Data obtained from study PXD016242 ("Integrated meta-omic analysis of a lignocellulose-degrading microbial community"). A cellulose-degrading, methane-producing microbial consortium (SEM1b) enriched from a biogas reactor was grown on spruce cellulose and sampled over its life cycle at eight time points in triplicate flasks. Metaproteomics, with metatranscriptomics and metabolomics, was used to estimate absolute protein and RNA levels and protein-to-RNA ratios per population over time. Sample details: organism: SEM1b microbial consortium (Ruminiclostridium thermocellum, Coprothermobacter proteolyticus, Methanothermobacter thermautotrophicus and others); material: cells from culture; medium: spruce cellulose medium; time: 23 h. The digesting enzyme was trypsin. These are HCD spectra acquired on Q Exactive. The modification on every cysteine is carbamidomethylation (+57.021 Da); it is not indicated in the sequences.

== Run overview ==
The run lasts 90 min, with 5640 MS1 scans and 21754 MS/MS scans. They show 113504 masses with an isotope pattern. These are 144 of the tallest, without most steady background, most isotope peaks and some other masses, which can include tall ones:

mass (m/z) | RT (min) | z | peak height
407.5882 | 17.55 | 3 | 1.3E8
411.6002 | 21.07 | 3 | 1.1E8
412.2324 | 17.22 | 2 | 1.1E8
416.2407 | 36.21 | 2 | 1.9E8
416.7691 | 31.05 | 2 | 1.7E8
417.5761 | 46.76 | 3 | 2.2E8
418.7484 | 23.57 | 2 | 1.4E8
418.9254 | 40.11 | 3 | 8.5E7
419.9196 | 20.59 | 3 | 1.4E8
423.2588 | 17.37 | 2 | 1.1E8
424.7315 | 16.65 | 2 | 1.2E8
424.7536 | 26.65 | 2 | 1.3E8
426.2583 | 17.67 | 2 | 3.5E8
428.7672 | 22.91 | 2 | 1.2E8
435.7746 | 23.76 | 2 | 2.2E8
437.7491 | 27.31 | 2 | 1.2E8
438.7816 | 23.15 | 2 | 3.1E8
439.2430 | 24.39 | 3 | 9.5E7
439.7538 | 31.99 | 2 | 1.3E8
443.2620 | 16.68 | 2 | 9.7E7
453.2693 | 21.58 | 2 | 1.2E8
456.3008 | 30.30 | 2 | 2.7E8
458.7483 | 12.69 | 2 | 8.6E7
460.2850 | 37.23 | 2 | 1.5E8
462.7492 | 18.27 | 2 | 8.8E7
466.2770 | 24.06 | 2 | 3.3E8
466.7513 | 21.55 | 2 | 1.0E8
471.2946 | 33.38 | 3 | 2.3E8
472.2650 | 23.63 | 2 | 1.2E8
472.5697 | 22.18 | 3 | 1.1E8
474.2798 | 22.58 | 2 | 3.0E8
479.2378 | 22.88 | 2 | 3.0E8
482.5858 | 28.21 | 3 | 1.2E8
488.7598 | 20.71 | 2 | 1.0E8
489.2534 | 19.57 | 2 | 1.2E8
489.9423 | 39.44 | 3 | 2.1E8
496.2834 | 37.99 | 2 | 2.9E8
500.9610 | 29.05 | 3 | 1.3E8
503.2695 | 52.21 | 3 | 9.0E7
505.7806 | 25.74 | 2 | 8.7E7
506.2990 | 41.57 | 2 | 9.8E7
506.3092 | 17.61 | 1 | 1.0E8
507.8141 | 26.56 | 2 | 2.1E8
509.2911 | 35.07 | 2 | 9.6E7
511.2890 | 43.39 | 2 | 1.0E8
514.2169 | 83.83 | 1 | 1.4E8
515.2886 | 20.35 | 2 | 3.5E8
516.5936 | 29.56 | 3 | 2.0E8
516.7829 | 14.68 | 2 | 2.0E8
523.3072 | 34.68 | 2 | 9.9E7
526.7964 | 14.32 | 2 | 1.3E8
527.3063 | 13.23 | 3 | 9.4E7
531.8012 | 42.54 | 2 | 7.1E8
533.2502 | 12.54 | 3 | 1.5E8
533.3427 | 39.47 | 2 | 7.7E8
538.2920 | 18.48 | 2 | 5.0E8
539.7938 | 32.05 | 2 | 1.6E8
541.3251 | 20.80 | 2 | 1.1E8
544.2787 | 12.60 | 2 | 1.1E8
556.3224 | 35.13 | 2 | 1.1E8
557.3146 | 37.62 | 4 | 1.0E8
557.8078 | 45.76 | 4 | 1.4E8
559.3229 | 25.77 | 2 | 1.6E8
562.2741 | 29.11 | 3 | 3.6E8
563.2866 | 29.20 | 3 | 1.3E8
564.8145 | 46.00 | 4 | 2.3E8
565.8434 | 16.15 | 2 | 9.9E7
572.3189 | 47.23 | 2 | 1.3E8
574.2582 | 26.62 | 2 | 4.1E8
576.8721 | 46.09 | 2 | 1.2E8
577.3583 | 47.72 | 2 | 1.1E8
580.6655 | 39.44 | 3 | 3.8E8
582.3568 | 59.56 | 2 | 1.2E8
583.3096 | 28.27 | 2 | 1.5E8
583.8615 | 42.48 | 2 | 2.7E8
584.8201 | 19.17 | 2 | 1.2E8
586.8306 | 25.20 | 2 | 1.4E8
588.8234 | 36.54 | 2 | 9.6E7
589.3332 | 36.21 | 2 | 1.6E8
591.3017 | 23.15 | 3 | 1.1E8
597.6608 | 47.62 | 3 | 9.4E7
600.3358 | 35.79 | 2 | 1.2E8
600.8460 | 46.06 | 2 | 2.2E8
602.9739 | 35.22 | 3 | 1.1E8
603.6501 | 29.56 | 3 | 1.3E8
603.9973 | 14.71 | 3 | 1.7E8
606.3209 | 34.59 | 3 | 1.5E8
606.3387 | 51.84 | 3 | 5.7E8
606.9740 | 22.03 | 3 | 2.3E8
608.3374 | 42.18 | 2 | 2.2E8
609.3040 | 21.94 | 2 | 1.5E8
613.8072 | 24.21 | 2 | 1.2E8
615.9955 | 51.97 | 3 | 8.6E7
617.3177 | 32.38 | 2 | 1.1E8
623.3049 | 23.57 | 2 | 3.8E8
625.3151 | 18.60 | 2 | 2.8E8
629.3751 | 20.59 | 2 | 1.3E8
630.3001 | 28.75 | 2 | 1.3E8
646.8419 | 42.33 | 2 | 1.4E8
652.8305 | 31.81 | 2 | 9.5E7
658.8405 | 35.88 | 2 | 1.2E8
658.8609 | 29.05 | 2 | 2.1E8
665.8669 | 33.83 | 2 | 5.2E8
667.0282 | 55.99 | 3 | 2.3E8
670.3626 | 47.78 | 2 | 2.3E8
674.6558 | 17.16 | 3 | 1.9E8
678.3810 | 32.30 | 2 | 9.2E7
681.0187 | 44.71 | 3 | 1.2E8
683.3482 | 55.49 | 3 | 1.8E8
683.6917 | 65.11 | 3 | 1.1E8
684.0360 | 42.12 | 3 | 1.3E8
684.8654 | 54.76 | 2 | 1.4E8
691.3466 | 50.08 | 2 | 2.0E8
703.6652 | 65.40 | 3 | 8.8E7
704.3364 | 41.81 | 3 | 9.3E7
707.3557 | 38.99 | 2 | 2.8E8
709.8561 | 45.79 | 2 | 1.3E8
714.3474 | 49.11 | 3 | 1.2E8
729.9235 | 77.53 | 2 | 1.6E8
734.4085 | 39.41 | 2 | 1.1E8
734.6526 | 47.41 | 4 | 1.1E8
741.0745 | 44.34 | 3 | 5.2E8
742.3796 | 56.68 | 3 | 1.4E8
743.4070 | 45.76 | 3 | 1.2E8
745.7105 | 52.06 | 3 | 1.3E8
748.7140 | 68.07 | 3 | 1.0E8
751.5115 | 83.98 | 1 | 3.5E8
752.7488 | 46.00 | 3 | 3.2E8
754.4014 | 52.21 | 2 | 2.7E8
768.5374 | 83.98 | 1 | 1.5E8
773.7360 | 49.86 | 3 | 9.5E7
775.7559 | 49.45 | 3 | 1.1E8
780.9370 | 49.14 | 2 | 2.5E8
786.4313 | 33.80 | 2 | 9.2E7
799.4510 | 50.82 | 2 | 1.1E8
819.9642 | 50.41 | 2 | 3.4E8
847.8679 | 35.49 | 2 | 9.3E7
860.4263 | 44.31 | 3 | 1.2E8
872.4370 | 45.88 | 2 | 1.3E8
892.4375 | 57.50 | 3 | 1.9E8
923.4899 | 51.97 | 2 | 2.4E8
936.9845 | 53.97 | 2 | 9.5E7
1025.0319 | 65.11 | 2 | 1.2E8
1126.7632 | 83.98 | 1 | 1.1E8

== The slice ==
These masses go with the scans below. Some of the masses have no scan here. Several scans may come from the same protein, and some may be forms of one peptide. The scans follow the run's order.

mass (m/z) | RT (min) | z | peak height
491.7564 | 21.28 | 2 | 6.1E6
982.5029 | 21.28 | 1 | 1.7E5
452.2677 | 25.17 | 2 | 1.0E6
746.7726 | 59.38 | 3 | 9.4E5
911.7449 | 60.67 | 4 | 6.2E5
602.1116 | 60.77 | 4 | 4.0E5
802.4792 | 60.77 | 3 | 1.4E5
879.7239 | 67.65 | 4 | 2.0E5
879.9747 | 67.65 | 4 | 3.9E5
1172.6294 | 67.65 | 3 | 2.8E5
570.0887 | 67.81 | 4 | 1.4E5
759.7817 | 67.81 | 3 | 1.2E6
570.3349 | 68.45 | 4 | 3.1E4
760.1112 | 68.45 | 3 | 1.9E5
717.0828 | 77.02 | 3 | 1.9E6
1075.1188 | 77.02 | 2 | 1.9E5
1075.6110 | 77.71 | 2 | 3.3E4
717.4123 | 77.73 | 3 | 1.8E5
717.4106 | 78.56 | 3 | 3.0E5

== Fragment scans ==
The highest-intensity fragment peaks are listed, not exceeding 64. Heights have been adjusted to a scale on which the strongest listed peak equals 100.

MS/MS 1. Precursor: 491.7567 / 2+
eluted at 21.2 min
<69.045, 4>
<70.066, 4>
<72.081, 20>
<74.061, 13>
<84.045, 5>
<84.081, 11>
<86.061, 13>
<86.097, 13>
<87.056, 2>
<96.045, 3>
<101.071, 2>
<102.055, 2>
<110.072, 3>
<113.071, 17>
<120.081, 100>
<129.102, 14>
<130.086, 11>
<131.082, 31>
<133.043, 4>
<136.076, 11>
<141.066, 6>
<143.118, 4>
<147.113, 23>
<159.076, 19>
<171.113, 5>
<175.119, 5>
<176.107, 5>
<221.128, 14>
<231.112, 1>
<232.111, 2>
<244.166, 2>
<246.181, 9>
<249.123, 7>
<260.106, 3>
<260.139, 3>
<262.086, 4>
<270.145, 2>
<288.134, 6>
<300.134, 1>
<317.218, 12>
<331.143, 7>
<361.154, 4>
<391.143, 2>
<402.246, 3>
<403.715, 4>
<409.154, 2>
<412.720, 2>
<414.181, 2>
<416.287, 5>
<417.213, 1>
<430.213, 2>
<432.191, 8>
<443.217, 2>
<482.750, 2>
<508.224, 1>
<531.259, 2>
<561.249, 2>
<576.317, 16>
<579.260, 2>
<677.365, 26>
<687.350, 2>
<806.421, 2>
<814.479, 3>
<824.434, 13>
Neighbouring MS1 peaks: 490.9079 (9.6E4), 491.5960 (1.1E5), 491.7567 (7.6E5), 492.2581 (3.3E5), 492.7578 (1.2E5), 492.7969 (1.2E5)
Peaks accounted for:
y(1) +K 147.11
y(2) +V 246.18
y(3) +A 317.22
y(4) +V 416.29
y(5) +C 576.32
y(6) +T 677.37
y(7) +F 824.43
y(7) 2+ 412.72
b(2) +GT 159.08
y(1)-H2O 129.10
y(1)-NH3 130.09
y(7)-H2O 806.42
y(7)-H2O 2+ 403.72
b(2)-H2O 141.07
b(3)-H2O 288.13
a(2) 131.08
parent-H2O 2+ 482.75
VA-CO internal 143.12
VA internal 171.11
TF-CO internal 221.13
TF-H2O internal 231.11
CV-CO internal 232.11
TF internal 249.12
CV internal 260.11
TC internal 262.09
CVA internal 331.14
TCV internal 361.15
FTC-H2O internal 391.14
FTC internal 409.15
CVAV internal 430.21
TCVA internal 432.19
FTCV internal 508.22
V immonium 72.08
T immonium 74.06
K-NH3 immonium 84.08
F immonium 120.08
C(cam) immonium 133.04
Candidates, best first:
#1 GTFTCVAVK (prob. 0.99)

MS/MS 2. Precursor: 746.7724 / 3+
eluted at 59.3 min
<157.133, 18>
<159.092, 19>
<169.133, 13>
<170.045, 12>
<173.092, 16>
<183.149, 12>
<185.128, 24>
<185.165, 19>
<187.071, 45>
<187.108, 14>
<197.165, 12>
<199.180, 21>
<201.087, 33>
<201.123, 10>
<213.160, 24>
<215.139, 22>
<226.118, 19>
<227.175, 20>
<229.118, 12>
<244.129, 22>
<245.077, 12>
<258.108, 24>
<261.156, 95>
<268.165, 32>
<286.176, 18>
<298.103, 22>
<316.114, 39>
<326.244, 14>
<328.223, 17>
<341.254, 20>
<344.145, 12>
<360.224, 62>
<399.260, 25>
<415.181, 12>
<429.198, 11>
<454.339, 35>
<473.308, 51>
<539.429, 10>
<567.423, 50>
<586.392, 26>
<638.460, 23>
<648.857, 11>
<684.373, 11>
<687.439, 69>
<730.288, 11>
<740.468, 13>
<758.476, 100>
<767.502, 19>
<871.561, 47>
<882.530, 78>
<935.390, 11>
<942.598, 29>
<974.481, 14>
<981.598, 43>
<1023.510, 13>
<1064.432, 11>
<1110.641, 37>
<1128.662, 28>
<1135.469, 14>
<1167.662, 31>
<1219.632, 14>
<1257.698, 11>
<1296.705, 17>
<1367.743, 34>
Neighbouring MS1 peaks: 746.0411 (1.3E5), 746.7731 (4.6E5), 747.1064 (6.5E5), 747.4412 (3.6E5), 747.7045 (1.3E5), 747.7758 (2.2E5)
Peaks accounted for:
y(2) +NK 261.16
y(3) +V 360.22
y(4) +L 473.31
y(5) +L 586.39
y(6) +T 687.44
y(7) +A 758.48
y(8) +L 871.56
y(9) +A 942.60
y(11) +GE 1128.66
y(12) +E 1257.70
b(3) +KLV 341.25
b(4) +I 454.34
b(5) +I 567.42
b(6) +A 638.46
b(7) +E 767.50
b(8) +D 882.53
b(9) +V 981.60
b(10) +E 1110.64
b(11) +G 1167.66
b(12) +E 1296.71
b(12) 2+ 648.86
b(13) +A 1367.74
b(13) 2+ 684.37
y(2)-NH3 244.13
y(7)-H2O 740.47
a(5) 539.43
IA-CO internal 157.13
AT internal 173.09
IA internal 185.13
LV-CO internal 185.17
EG internal 187.07
II-CO internal 199.18
AE internal 201.09
VE-CO internal 201.12
LV internal 213.16
TL internal 215.14
II internal 227.18
VE internal 229.12
ED internal 245.08
GEA internal 258.11
LAT-H2O internal 268.17
LAT internal 286.18
AED-H2O internal 298.10
AED internal 316.11
LVI internal 326.24
TLL internal 328.22
EDV internal 344.15
LATL internal 399.26
AEDV internal 415.18
IAED internal 429.20
Candidates, best first:
#1 KLVIIAEDVEGEALATLLVNK (prob. 0.99)

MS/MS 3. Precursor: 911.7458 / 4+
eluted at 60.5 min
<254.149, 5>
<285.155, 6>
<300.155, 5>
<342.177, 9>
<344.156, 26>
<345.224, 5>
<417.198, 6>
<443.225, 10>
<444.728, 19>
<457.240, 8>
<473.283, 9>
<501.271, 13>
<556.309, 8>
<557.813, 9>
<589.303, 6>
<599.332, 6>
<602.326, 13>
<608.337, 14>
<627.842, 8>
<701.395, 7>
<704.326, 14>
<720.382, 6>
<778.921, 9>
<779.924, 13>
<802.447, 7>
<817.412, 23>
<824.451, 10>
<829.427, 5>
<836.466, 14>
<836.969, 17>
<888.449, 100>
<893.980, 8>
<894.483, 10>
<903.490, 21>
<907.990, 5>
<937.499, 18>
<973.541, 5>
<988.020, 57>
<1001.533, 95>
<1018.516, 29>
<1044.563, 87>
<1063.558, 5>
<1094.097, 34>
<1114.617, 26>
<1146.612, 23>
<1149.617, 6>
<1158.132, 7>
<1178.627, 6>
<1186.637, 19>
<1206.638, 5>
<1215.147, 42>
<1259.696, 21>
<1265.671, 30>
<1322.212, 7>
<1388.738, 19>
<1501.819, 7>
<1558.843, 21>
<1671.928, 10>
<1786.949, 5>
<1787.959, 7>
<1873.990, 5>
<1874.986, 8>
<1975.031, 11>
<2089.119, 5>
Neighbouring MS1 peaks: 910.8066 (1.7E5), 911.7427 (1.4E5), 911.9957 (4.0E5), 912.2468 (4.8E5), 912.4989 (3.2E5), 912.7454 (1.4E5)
Peaks accounted for:
y(3) +LGR 345.22
y(4) +Q 473.28
y(5) +E 602.33
y(6) +V 701.40
y(7) +T 802.45
y(8) +T 903.49
y(9) +D 1018.52
y(10) +K 1146.61
y(11) +L 1259.70
y(12) +E 1388.74
y(13) +L 1501.82
y(14) +G 1558.84
y(14) 2+ 779.92
y(15) +L 1671.93
y(15) 2+ 836.47
y(16) +D 1786.95
y(16) 2+ 893.98
y(17) +S 1873.99
y(17) 2+ 937.50
y(18) +T 1975.03
y(18) 2+ 988.02
y(19) 2+ +I 1044.56
y(20) 2+ +V 1094.10
y(21) 2+ +Q 1158.13
y(22) 2+ +G 1186.64
y(23) 2+ +G 1215.15
y(24) 2+ +T 1265.67
y(25) 2+ +L 1322.21
b(5) 589.30
b(6) +D 704.33
b(7) +I 817.41
b(8) +A 888.45
b(8) 2+ 444.73
b(9) +I 1001.53
b(9) 2+ 501.27
b(10) +L 1114.62
b(10) 2+ 557.81
b(11) 2+ +T 608.34
b(15) 2+ 778.92
y(21)-NH3 2+ 1149.62
y(23)-NH3 2+ 1206.64
b(6)-NH3 2+ 344.16
b(8)-CH4SO 824.45
b(11)-H2O 2+ 599.33
b(12)-H2O 2+ 627.84
b(14)-H2O 2+ 720.38
b(21)-NH3 2+ 1063.56
a(9) 973.54
GQV internal 285.16
DIA internal 300.16
GGQV internal 342.18
ITSD internal 417.20
y(15) 2+ iso1 836.97
y(16) 2+ iso1 894.48
y(16) iso1 1787.96
y(17) iso1 1874.99
Candidates, best first:
#1 KAM(ox)LEDIAILTGGQVITSDLGLELKDTTVEQLGR (prob. 0.99)

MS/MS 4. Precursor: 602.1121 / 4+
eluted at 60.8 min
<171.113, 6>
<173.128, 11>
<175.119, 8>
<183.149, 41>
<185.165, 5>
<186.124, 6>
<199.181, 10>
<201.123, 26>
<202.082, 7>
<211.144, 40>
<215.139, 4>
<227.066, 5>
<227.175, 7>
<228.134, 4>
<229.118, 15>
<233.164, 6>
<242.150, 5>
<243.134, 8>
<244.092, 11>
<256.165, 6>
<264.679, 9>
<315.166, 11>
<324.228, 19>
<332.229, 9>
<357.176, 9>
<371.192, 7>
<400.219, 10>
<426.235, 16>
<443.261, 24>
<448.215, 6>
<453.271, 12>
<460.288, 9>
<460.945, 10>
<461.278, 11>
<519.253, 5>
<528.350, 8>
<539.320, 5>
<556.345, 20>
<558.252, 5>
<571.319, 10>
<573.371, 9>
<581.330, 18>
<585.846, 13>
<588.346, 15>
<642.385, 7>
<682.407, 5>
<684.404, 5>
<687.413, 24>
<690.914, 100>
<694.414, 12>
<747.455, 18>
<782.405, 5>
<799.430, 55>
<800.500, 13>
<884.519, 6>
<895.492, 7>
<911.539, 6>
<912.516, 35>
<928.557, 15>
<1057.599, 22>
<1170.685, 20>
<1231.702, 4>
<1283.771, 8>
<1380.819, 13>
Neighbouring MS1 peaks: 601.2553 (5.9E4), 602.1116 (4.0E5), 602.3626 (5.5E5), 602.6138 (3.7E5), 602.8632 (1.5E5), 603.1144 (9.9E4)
Peaks accounted for:
y(3) +GKK 332.23
y(4) +Q 460.29
y(5) +Q 588.35
y(6) +V 687.41
y(7) +I 800.50
y(8) +Q 928.56
y(9) +E 1057.60
y(10) +L 1170.69
y(10) 2+ 585.85
y(11) +L 1283.77
y(11) 2+ 642.39
y(12) +P 1380.82
y(12) 2+ 690.91
y(12) 3+ 460.95
y(13) 2+ +L 747.46
b(4) 443.26
b(5) +I 556.35
b(6) +Q 684.40
b(7) +D 799.43
b(7) 2+ 400.22
b(8) +I 912.52
y(5)-NH3 571.32
y(8)-NH3 911.54
y(12)-NH3 2+ 682.41
b(4)-NH3 426.24
b(5)-NH3 539.32
b(7)-NH3 782.41
b(8)-NH3 895.49
a(5) 528.35
a(8) 884.52
IS-CO internal 173.13
LP-CO internal 183.15
GK internal 186.12
IL-CO internal 199.18
IS internal 201.12
SN internal 202.08
LP internal 211.14
LE-CO internal 215.14
IL internal 227.18
NI internal 228.13
DI internal 229.12
IQ internal 242.15
LE internal 243.13
QD internal 244.09
ISN internal 315.17
ILP internal 324.23
IQD internal 357.18
LEQ internal 371.19
PLLE internal 453.27
PLLEQ internal 581.33
PLLEQI internal 694.41
y(12) 3+ iso1 461.28
Candidates, best first:
#1 KISNIQDILPLLEQIVQQGKK (prob. 0.99)

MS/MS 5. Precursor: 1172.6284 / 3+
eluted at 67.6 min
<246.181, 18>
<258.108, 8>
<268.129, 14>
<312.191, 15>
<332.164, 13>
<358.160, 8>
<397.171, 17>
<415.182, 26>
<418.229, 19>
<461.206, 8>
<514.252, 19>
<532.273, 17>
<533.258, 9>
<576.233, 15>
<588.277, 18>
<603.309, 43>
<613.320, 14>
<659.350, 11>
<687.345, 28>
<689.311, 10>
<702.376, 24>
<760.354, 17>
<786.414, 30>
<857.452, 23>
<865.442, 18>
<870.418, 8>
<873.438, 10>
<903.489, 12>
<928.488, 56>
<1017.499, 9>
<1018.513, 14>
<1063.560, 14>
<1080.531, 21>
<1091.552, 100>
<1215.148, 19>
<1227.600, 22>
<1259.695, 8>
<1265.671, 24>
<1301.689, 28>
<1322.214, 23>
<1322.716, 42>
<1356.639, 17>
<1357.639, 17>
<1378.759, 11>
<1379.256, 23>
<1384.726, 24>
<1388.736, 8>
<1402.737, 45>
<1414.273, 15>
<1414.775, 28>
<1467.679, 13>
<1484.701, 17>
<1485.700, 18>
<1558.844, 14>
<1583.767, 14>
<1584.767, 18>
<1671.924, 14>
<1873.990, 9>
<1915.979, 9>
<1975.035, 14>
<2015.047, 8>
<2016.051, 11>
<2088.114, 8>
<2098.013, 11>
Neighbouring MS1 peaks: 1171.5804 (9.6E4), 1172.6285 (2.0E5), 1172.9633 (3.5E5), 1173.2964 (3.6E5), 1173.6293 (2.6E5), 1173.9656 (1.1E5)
Against scan 3, this peptide measures about 128.09 Da lighter. The peaks in common include scan 3's y(12), y(14), y(15), y(17), y(18), y(23) 2+, y(24) 2+ and y(25) 2+. Moved by the same mass: scan 3's b(5) to 461.21 (b(4) here), b(6) to 576.23 (b(5) here), b(7) to 689.31 (b(6) here), b(8) to 760.35 (b(7) here), b(9) to 873.44 (b(8) here).
Peaks accounted for:
y(8) 903.49
y(9) +D 1018.51
y(11) +LK 1259.70
y(12) +E 1388.74
y(14) +GL 1558.84
y(15) +L 1671.92
y(17) +SD 1873.99
y(18) +T 1975.04
y(19) +I 2088.11
y(23) 2+ 1215.15
y(24) 2+ +T 1265.67
y(25) 2+ +L 1322.21
y(26) 2+ +I 1378.76
y(27) 2+ +A 1414.27
b(3) +AM(ox)L 332.16
b(4) +E 461.21
b(5) +D 576.23
b(6) +I 689.31
b(7) +A 760.35
b(8) +I 873.44
b(20) 2015.05
y(17)-H2O 2+ 928.49
LED internal 358.16
y(25) 2+ iso1 1322.72
y(26) 2+ iso1 1379.26
y(27) 2+ iso1 1414.78
b(20) iso1 2016.05
Candidates, best first:
#1 AM(ox)LEDIAILTGGQVITSDLGLELKDTTVEQLGR (prob. 0.99)

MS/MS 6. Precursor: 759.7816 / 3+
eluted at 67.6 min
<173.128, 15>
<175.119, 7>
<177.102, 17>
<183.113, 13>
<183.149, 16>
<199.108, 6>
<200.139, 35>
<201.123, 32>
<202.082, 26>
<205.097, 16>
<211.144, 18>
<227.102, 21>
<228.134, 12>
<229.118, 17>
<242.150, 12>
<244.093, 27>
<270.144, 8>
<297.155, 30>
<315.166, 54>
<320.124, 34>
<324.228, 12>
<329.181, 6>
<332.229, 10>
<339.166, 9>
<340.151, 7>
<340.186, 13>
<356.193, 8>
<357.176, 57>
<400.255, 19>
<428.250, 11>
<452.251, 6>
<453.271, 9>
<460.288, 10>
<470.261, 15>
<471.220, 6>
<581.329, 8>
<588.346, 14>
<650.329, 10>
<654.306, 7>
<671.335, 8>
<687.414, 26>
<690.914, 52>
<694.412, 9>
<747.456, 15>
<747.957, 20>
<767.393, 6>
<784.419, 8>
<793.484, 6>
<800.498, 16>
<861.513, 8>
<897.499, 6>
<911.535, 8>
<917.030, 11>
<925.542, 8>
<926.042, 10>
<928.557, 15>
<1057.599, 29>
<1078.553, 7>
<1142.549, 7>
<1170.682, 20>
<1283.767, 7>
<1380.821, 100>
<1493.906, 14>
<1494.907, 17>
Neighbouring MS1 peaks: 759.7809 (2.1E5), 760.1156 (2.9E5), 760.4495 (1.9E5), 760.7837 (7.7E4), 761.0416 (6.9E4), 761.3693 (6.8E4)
Relative to scan 4, this peptide measures about 128.10 Da lighter. The peaks in common include scan 4's y(7), y(8), y(9), y(10), y(11), y(12), y(12) 2+ and y(13) 2+. Shifted by that mass: that scan's b(4) to 315.17 (b(3) here), b(5) to 428.25 (b(4) here), b(7) to 671.34 (b(6) here), b(8) to 784.42 (b(7) here).
Peaks accounted for:
y(3) +GKK 332.23
y(4) +Q 460.29
y(5) +Q 588.35
y(6) +V 687.41
y(7) +I 800.50
y(8) +Q 928.56
y(9) +E 1057.60
y(10) +L 1170.68
y(11) +L 1283.77
y(12) +P 1380.82
y(12) 2+ 690.91
y(13) +L 1493.91
y(13) 2+ 747.46
y(15) 2+ +DI 861.51
y(16) 2+ +Q 925.54
b(2) +IS 201.12
b(3) +N 315.17
b(4) +I 428.25
b(6) +QD 671.34
b(7) +I 784.42
b(8) +L 897.50
y(8)-NH3 911.54
y(16)-NH3 2+ 917.03
b(2)-H2O 183.11
b(3)-H2O 297.16
b(6)-NH3 654.31
b(7)-NH3 767.39
a(2) 173.13
a(4) 400.26
LP-CO internal 183.15
NI-CO internal 200.14
SN internal 202.08
LP internal 211.14
NI internal 228.13
DI internal 229.12
IQ internal 242.15
QD internal 244.09
ILP internal 324.23
NIQ internal 356.19
IQD internal 357.18
PLLE internal 453.27
IQDI internal 470.26
NIQD internal 471.22
PLLEQ internal 581.33
PLLEQI internal 694.41
y(13) 2+ iso1 747.96
y(16) 2+ iso1 926.04
y(13) iso1 1494.91
Candidates, best first:
#1 ISNIQDILPLLEQIVQQGKK (prob. 0.99)

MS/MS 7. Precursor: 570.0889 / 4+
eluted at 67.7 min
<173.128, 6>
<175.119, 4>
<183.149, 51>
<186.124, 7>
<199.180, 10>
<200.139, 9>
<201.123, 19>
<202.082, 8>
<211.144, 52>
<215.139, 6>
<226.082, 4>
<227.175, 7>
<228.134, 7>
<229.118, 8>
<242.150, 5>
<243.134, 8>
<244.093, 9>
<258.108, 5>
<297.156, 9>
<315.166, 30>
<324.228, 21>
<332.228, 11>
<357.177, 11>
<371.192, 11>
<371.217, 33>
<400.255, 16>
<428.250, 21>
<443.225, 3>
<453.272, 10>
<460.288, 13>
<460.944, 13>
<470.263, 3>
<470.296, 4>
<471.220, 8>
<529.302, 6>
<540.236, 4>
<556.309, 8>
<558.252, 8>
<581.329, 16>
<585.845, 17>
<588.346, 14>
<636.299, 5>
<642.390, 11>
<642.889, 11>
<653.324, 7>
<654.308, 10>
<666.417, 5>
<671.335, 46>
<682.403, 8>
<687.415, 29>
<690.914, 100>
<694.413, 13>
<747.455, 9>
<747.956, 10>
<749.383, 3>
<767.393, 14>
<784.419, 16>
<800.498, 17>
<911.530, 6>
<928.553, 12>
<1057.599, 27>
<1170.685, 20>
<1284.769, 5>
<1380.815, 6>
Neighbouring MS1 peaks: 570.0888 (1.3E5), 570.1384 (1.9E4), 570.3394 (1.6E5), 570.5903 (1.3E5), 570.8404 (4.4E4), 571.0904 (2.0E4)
Same neutral mass as scan 6, in a different charge state and at about the same time. Shared peaks include scan 6's y(6), y(7), y(8), y(9), y(10), y(12), y(12) 2+ and y(13) 2+.
Peaks accounted for:
y(3) +GKK 332.23
y(4) +Q 460.29
y(5) +Q 588.35
y(6) +V 687.42
y(7) +I 800.50
y(8) +Q 928.55
y(9) +E 1057.60
y(9) 2+ 529.30
y(10) +L 1170.69
y(10) 2+ 585.85
y(11) 2+ +L 642.39
y(12) +P 1380.82
y(12) 2+ 690.91
y(12) 3+ 460.94
y(13) 2+ +L 747.46
b(2) +IS 201.12
b(3) +N 315.17
b(4) +I 428.25
b(5) +Q 556.31
b(6) +D 671.34
b(7) +I 784.42
y(8)-NH3 911.53
y(12)-NH3 2+ 682.40
b(3)-H2O 297.16
b(6)-H2O 653.32
b(6)-NH3 654.31
b(7)-NH3 767.39
a(2) 173.13
a(4) 400.26
LP-CO internal 183.15
GK internal 186.12
IL-CO internal 199.18
NI-CO internal 200.14
SN internal 202.08
LP internal 211.14
LE-CO internal 215.14
IL internal 227.18
NI internal 228.13
DI internal 229.12
IQ internal 242.15
LE internal 243.13
QD internal 244.09
EQ internal 258.11
ILP internal 324.23
IQD internal 357.18
LEQ internal 371.19
SNIQ internal 443.23
PLLE internal 453.27
IQDI internal 470.26
NIQD internal 471.22
PLLEQ internal 581.33
PLLEQI internal 694.41
y(11) 2+ iso1 642.89
y(13) 2+ iso1 747.96
Candidates, best first:
#1 ISNIQDILPLLEQIVQQGKK (prob. 0.99)

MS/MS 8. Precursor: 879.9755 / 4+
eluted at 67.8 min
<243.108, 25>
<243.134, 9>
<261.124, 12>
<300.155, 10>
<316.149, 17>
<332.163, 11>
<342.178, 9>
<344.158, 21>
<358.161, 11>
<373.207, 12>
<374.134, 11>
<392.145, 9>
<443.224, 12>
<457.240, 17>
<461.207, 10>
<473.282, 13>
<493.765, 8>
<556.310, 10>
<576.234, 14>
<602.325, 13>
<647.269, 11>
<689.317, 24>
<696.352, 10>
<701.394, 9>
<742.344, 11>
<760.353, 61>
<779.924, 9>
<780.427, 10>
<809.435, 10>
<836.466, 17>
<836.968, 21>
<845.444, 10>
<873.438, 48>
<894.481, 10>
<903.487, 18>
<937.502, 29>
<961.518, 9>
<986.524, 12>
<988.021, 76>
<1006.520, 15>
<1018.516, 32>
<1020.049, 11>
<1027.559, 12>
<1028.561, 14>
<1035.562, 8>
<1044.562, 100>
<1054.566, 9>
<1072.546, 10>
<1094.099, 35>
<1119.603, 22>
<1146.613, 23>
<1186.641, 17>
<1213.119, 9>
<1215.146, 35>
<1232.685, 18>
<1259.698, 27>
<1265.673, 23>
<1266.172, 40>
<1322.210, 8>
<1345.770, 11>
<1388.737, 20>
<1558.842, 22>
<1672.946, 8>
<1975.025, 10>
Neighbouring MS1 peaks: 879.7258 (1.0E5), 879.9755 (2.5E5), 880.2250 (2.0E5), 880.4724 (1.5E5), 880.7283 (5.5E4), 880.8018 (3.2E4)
Peaks accounted for:
y(4) 473.28
y(5) +E 602.33
y(6) +V 701.39
y(8) +TT 903.49
y(9) +D 1018.52
y(10) +K 1146.61
y(11) +L 1259.70
y(12) +E 1388.74
y(14) +GL 1558.84
y(14) 2+ 779.92
y(15) 2+ +L 836.47
y(17) 2+ +SD 937.50
y(18) +T 1975.03
y(18) 2+ 988.02
y(19) 2+ +I 1044.56
y(20) 2+ +V 1094.10
y(22) 2+ +GQ 1186.64
y(23) 2+ +G 1215.15
y(24) 2+ +T 1265.67
y(25) 2+ +L 1322.21
b(3) +AM(ox)L 332.16
b(4) +E 461.21
b(5) +D 576.23
b(6) +I 689.32
b(7) +A 760.35
b(8) +I 873.44
b(9) +L 986.52
y(19)-H2O 2+ 1035.56
b(7)-CH4SO 696.35
b(7)-H2O 742.34
b(8)-CH4SO 809.44
a(8) 845.44
GGQ internal 243.11
LE internal 243.13
DIA internal 300.16
SDL internal 316.15
GGQV internal 342.18
TGGQ internal 344.16
LED internal 358.16
y(14) 2+ iso1 780.43
y(15) 2+ iso1 836.97
y(24) 2+ iso1 1266.17
Candidates, best first:
#1 AM(ox)LEDIAILTGGQVITSDLGLELKDTTVEQLGR via the M+1 peak (prob. 0.99)

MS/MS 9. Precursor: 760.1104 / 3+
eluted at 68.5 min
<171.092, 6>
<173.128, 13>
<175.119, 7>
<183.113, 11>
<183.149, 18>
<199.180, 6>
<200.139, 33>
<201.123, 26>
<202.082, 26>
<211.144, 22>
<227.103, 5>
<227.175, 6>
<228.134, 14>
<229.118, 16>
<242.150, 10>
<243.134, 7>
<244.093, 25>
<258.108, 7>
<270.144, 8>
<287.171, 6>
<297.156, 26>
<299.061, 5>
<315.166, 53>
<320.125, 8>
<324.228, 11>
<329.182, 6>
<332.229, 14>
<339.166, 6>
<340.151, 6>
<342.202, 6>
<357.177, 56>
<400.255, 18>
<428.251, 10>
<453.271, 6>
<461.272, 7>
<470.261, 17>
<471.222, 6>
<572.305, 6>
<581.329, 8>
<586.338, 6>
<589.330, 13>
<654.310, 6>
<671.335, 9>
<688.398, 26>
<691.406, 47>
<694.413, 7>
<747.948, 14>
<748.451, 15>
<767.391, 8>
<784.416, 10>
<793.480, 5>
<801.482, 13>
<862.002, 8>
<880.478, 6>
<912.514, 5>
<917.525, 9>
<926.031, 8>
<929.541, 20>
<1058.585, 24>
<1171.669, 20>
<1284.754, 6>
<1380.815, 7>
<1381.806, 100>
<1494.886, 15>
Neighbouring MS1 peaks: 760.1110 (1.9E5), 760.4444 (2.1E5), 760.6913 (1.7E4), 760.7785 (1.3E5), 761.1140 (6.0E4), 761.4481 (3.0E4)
Compared with scan 7, this peptide measures about 0.98 Da heavier. Shared peaks include that scan's b(2), b(3), b(4), b(6), b(7) and y(3). Moved by the same mass: scan 7's y(4) to 461.27, y(5) to 589.33, y(6) to 688.40, y(7) to 801.48, y(8) to 929.54.
Peaks accounted for:
y(3) +GKK 332.23
y(4) +Q(deam) 461.27
y(5) +Q 589.33
y(6) +V 688.40
y(7) +I 801.48
y(8) +Q 929.54
y(9) +E 1058.59
y(10) +L 1171.67
y(10) 2+ 586.34
y(11) +L 1284.75
y(12) +P 1381.81
y(12) 2+ 691.41
y(13) +L 1494.89
y(13) 2+ 747.95
y(15) 2+ +DI 862.00
y(16) 2+ +Q 926.03
b(2) +IS 201.12
b(3) +N 315.17
b(4) +I 428.25
b(6) +QD 671.34
b(7) +I 784.42
y(5)-NH3 572.31
y(8)-NH3 912.51
y(16)-NH3 2+ 917.53
b(2)-H2O 183.11
b(3)-H2O 297.16
b(6)-NH3 654.31
b(7)-NH3 767.39
b(8)-NH3 880.48
a(2) 173.13
a(3) 287.17
a(4) 400.26
LP-CO internal 183.15
IL-CO internal 199.18
NI-CO internal 200.14
SN internal 202.08
LP internal 211.14
IL internal 227.18
NI internal 228.13
DI internal 229.12
IQ internal 242.15
LE internal 243.13
QD internal 244.09
EQ internal 258.11
ILP internal 324.23
DIL internal 342.20
IQD internal 357.18
PLLE internal 453.27
IQDI internal 470.26
NIQD internal 471.22
PLLEQ internal 581.33
PLLEQI internal 694.41
y(13) 2+ iso1 748.45
Candidates, best first:
#1 ISNIQDILPLLEQIVQQ(deam)GKK (prob. 0.98)

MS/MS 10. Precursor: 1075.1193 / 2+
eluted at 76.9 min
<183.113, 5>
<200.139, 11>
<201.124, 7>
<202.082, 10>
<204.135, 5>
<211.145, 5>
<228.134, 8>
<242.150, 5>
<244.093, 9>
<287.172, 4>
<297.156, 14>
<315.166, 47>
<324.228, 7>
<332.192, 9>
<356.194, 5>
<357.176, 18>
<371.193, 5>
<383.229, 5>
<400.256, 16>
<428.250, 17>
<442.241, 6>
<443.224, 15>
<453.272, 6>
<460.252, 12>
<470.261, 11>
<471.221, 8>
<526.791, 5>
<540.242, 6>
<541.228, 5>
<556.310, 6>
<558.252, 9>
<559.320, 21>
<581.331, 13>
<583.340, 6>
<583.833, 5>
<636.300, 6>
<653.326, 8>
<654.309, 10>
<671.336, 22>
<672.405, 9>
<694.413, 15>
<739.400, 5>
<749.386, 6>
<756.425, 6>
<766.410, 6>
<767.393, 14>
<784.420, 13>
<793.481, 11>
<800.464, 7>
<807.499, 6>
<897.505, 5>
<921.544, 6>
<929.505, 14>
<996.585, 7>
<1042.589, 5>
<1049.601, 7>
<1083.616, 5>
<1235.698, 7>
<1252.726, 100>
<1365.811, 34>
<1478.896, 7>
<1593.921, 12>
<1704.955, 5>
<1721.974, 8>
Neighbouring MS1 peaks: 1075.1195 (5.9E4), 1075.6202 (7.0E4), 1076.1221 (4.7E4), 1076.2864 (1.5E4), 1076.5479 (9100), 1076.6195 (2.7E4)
Compared with scan 6, this peptide measures about 128.10 Da lighter. Shared peaks include scan 6's b(2), b(3), b(4), b(6), b(7) and b(8). Moved by the same mass: scan 6's y(3) to 204.14 (y(2) here), y(4) to 332.19 (y(3) here), y(5) to 460.25 (y(4) here), y(6) to 559.32 (y(5) here), y(7) to 672.41 (y(6) here).
Peaks accounted for:
y(2) +GK 204.14
y(3) +Q 332.19
y(4) +Q 460.25
y(5) +V 559.32
y(6) +I 672.41
y(7) +Q 800.46
y(8) +E 929.51
y(9) +L 1042.59
y(11) +PL 1252.73
y(12) +L 1365.81
y(13) +I 1478.90
y(14) +D 1593.92
y(15) +Q 1721.97
b(2) +IS 201.12
b(3) +N 315.17
b(4) +I 428.25
b(5) +Q 556.31
b(6) +D 671.34
b(7) +I 784.42
b(8) +L 897.51
y(4)-H2O 442.24
y(4)-NH3 443.22
y(11)-NH3 1235.70
y(15)-NH3 1704.96
b(2)-H2O 183.11
b(3)-H2O 297.16
b(6)-H2O 653.33
b(6)-NH3 654.31
b(7)-H2O 766.41
b(7)-NH3 767.39
a(3) 287.17
a(4) 400.26
a(7) 756.43
NI-CO internal 200.14
SN internal 202.08
LP internal 211.15
NI internal 228.13
IQ internal 242.15
QD internal 244.09
ILP internal 324.23
NIQ internal 356.19
IQD internal 357.18
LEQ internal 371.19
PLLE internal 453.27
IQDI internal 470.26
NIQD internal 471.22
PLLEQ internal 581.33
PLLEQI internal 694.41
Candidates, best first:
#1 ISNIQDILPLLEQIVQQGK (prob. 0.99)

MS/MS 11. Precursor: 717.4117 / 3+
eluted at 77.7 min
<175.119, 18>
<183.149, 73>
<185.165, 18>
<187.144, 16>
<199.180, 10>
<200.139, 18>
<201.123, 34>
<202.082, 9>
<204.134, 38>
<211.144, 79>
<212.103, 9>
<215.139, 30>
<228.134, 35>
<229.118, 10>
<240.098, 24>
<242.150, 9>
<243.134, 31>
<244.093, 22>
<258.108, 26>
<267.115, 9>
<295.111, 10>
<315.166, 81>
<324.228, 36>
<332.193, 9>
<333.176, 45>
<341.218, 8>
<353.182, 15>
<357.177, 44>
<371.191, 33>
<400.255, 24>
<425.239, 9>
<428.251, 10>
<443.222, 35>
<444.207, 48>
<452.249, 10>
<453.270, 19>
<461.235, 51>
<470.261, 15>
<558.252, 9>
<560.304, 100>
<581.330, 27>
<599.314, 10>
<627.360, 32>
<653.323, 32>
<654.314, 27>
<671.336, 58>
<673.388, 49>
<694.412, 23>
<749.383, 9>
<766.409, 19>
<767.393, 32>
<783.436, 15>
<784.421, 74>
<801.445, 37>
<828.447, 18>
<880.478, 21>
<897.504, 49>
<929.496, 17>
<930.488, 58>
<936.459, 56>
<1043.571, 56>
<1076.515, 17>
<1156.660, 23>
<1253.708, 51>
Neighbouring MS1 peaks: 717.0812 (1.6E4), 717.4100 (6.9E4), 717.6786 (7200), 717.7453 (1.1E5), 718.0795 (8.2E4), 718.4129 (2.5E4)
Compared with scan 10, the neutral mass is about 0.99 Da heavier. Recurring here: that scan's b(2), b(3), b(4), b(6), b(7), b(8) and y(2). Moved by the same mass: that scan's y(3) to 333.18, y(4) to 461.24, y(5) to 560.30, y(6) to 673.39, y(7) to 801.45.
Peaks accounted for:
y(2) +GK 204.13
y(3) +Q(deam) 333.18
y(4) +Q 461.24
y(5) +V 560.30
y(6) +I 673.39
y(7) +Q 801.45
y(8) +E 930.49
y(9) +L 1043.57
y(10) +L 1156.66
y(11) +P 1253.71
y(11) 2+ 627.36
b(2) +IS 201.12
b(3) +N 315.17
b(4) +I 428.25
b(6) +QD 671.34
b(7) +I 784.42
b(8) +L 897.50
y(4)-H2O 443.22
y(4)-NH3 444.21
b(6)-H2O 653.32
b(6)-NH3 654.31
b(7)-H2O 766.41
b(7)-NH3 767.39
b(8)-NH3 880.48
a(4) 400.26
LP-CO internal 183.15
NI-CO internal 200.14
SN internal 202.08
LP internal 211.14
LE-CO internal 215.14
NI internal 228.13
DI internal 229.12
EQ-H2O internal 240.10
IQ internal 242.15
LE internal 243.13
QD internal 244.09
EQ internal 258.11
ILP internal 324.23
QIV internal 341.22
LEQ-H2O internal 353.18
IQD internal 357.18
LEQ internal 371.19
PLLE internal 453.27
IQDI internal 470.26
PLLEQ internal 581.33
PLLEQI internal 694.41
Candidates, best first:
#1 ISNIQDILPLLEQIVQQ(deam)GK (prob. 0.90)
#2 ISNIQDILPLLEQIVQ(deam)QGK (prob. 0.05)
The doubt is over which residue is modified.

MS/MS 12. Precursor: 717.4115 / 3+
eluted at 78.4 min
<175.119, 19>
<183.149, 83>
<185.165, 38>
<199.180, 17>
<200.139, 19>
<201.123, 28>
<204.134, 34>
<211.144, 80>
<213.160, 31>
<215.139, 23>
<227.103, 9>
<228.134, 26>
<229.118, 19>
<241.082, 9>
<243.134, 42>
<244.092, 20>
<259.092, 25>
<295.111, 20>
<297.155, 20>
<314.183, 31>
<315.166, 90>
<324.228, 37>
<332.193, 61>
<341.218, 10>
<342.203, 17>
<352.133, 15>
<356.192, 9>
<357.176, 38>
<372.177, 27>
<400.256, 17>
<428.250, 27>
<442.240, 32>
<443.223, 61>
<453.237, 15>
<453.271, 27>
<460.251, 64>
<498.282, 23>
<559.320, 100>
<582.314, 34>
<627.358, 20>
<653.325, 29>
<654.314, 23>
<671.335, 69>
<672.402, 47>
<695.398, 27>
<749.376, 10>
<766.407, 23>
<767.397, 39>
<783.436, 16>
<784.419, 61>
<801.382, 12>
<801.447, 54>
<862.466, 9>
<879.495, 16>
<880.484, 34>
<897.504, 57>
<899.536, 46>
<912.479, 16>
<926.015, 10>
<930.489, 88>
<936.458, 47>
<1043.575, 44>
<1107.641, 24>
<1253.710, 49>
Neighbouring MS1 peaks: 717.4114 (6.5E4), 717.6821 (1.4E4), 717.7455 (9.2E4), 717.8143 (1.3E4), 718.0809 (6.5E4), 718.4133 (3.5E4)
Same precursor as scan 11. A modification may sit on another residue here, which would move the fragments between the two sites. The peaks in common include that scan's b(7), b(8), y(2), y(7), y(8), y(9), y(11) and y(11) 2+.
Peaks accounted for:
y(2) +GK 204.13
y(3) +Q 332.19
y(4) +Q 460.25
y(5) +V 559.32
y(6) +I 672.40
y(7) +Q(deam) 801.45
y(8) +E 930.49
y(9) +L 1043.58
y(11) +PL 1253.71
y(11) 2+ 627.36
b(2) +IS 201.12
b(3) +N 315.17
b(4) +I 428.25
b(6) +QD 671.34
b(7) +I 784.42
b(8) +L 897.50
b(10) +PL 1107.64
y(3)-H2O 314.18
y(4)-H2O 442.24
y(4)-NH3 443.22
y(8)-H2O 912.48
b(3)-H2O 297.16
b(6)-H2O 653.33
b(6)-NH3 654.31
b(7)-H2O 766.41
b(7)-NH3 767.40
b(8)-H2O 879.50
b(8)-NH3 880.48
a(4) 400.26
LP-CO internal 183.15
IV-CO internal 185.17
NI-CO internal 200.14
LP internal 211.14
IV internal 213.16
LE-CO internal 215.14
NI internal 228.13
DI internal 229.12
EQ(deam)-H2O internal 241.08
LE internal 243.13
QD internal 244.09
EQ(deam) internal 259.09
ILP internal 324.23
IVQ internal 341.22
DIL internal 342.20
NIQ internal 356.19
IQD internal 357.18
LEQ(deam) internal 372.18
PLLE internal 453.27
PLLEQ(deam) internal 582.31
PLLEQ(deam)I internal 695.40
Candidates, best first:
#1 ISNIQDILPLLEQ(deam)IVQQGK (prob. 0.99)

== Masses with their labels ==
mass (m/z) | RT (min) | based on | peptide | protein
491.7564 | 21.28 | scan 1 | GTFTCVAVK | groEL
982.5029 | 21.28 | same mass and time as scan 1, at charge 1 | GTFTCVAVK | groEL
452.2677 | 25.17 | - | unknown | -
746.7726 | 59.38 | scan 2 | KLVIIAEDVEGEALATLLVNK | groEL
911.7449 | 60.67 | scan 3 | KAM(ox)LEDIAILTGGQVITSDLGLELKDTTVEQLGR | groEL
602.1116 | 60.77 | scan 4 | KISNIQDILPLLEQIVQQGKK | groEL
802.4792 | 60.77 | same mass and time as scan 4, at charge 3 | KISNIQDILPLLEQIVQQGKK | groEL
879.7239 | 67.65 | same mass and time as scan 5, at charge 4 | AM(ox)LEDIAILTGGQVITSDLGLELKDTTVEQLGR | groEL
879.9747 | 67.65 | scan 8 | AM(ox)LEDIAILTGGQVITSDLGLELKDTTVEQLGR via the M+1 peak | groEL
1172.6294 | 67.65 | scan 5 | AM(ox)LEDIAILTGGQVITSDLGLELKDTTVEQLGR | groEL
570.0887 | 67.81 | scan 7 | ISNIQDILPLLEQIVQQGKK | groEL
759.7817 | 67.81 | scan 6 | ISNIQDILPLLEQIVQQGKK | groEL
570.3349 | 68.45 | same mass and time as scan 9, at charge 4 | ISNIQDILPLLEQIVQQ(deam)GKK | groEL
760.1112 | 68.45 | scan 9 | ISNIQDILPLLEQIVQQ(deam)GKK | groEL
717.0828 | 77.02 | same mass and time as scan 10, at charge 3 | ISNIQDILPLLEQIVQQGK | groEL
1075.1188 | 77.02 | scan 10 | ISNIQDILPLLEQIVQQGK | groEL
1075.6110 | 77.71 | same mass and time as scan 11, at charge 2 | ISNIQDILPLLEQIVQQ(deam)GK (site uncertain) | groEL
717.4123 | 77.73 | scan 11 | ISNIQDILPLLEQIVQQ(deam)GK (site uncertain) | groEL
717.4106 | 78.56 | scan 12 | ISNIQDILPLLEQ(deam)IVQQGK | groEL

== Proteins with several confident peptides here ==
- Scans 1, 2, 3, 4, 5, 6, 7, 8, 9, 10, 11 and 12: 7 peptides of Chaperonin GroEL (groEL, P48212, Acetivibrio thermocellus). These scans cover residues 224-264, 267-275 and 284-317 of its 541 residues.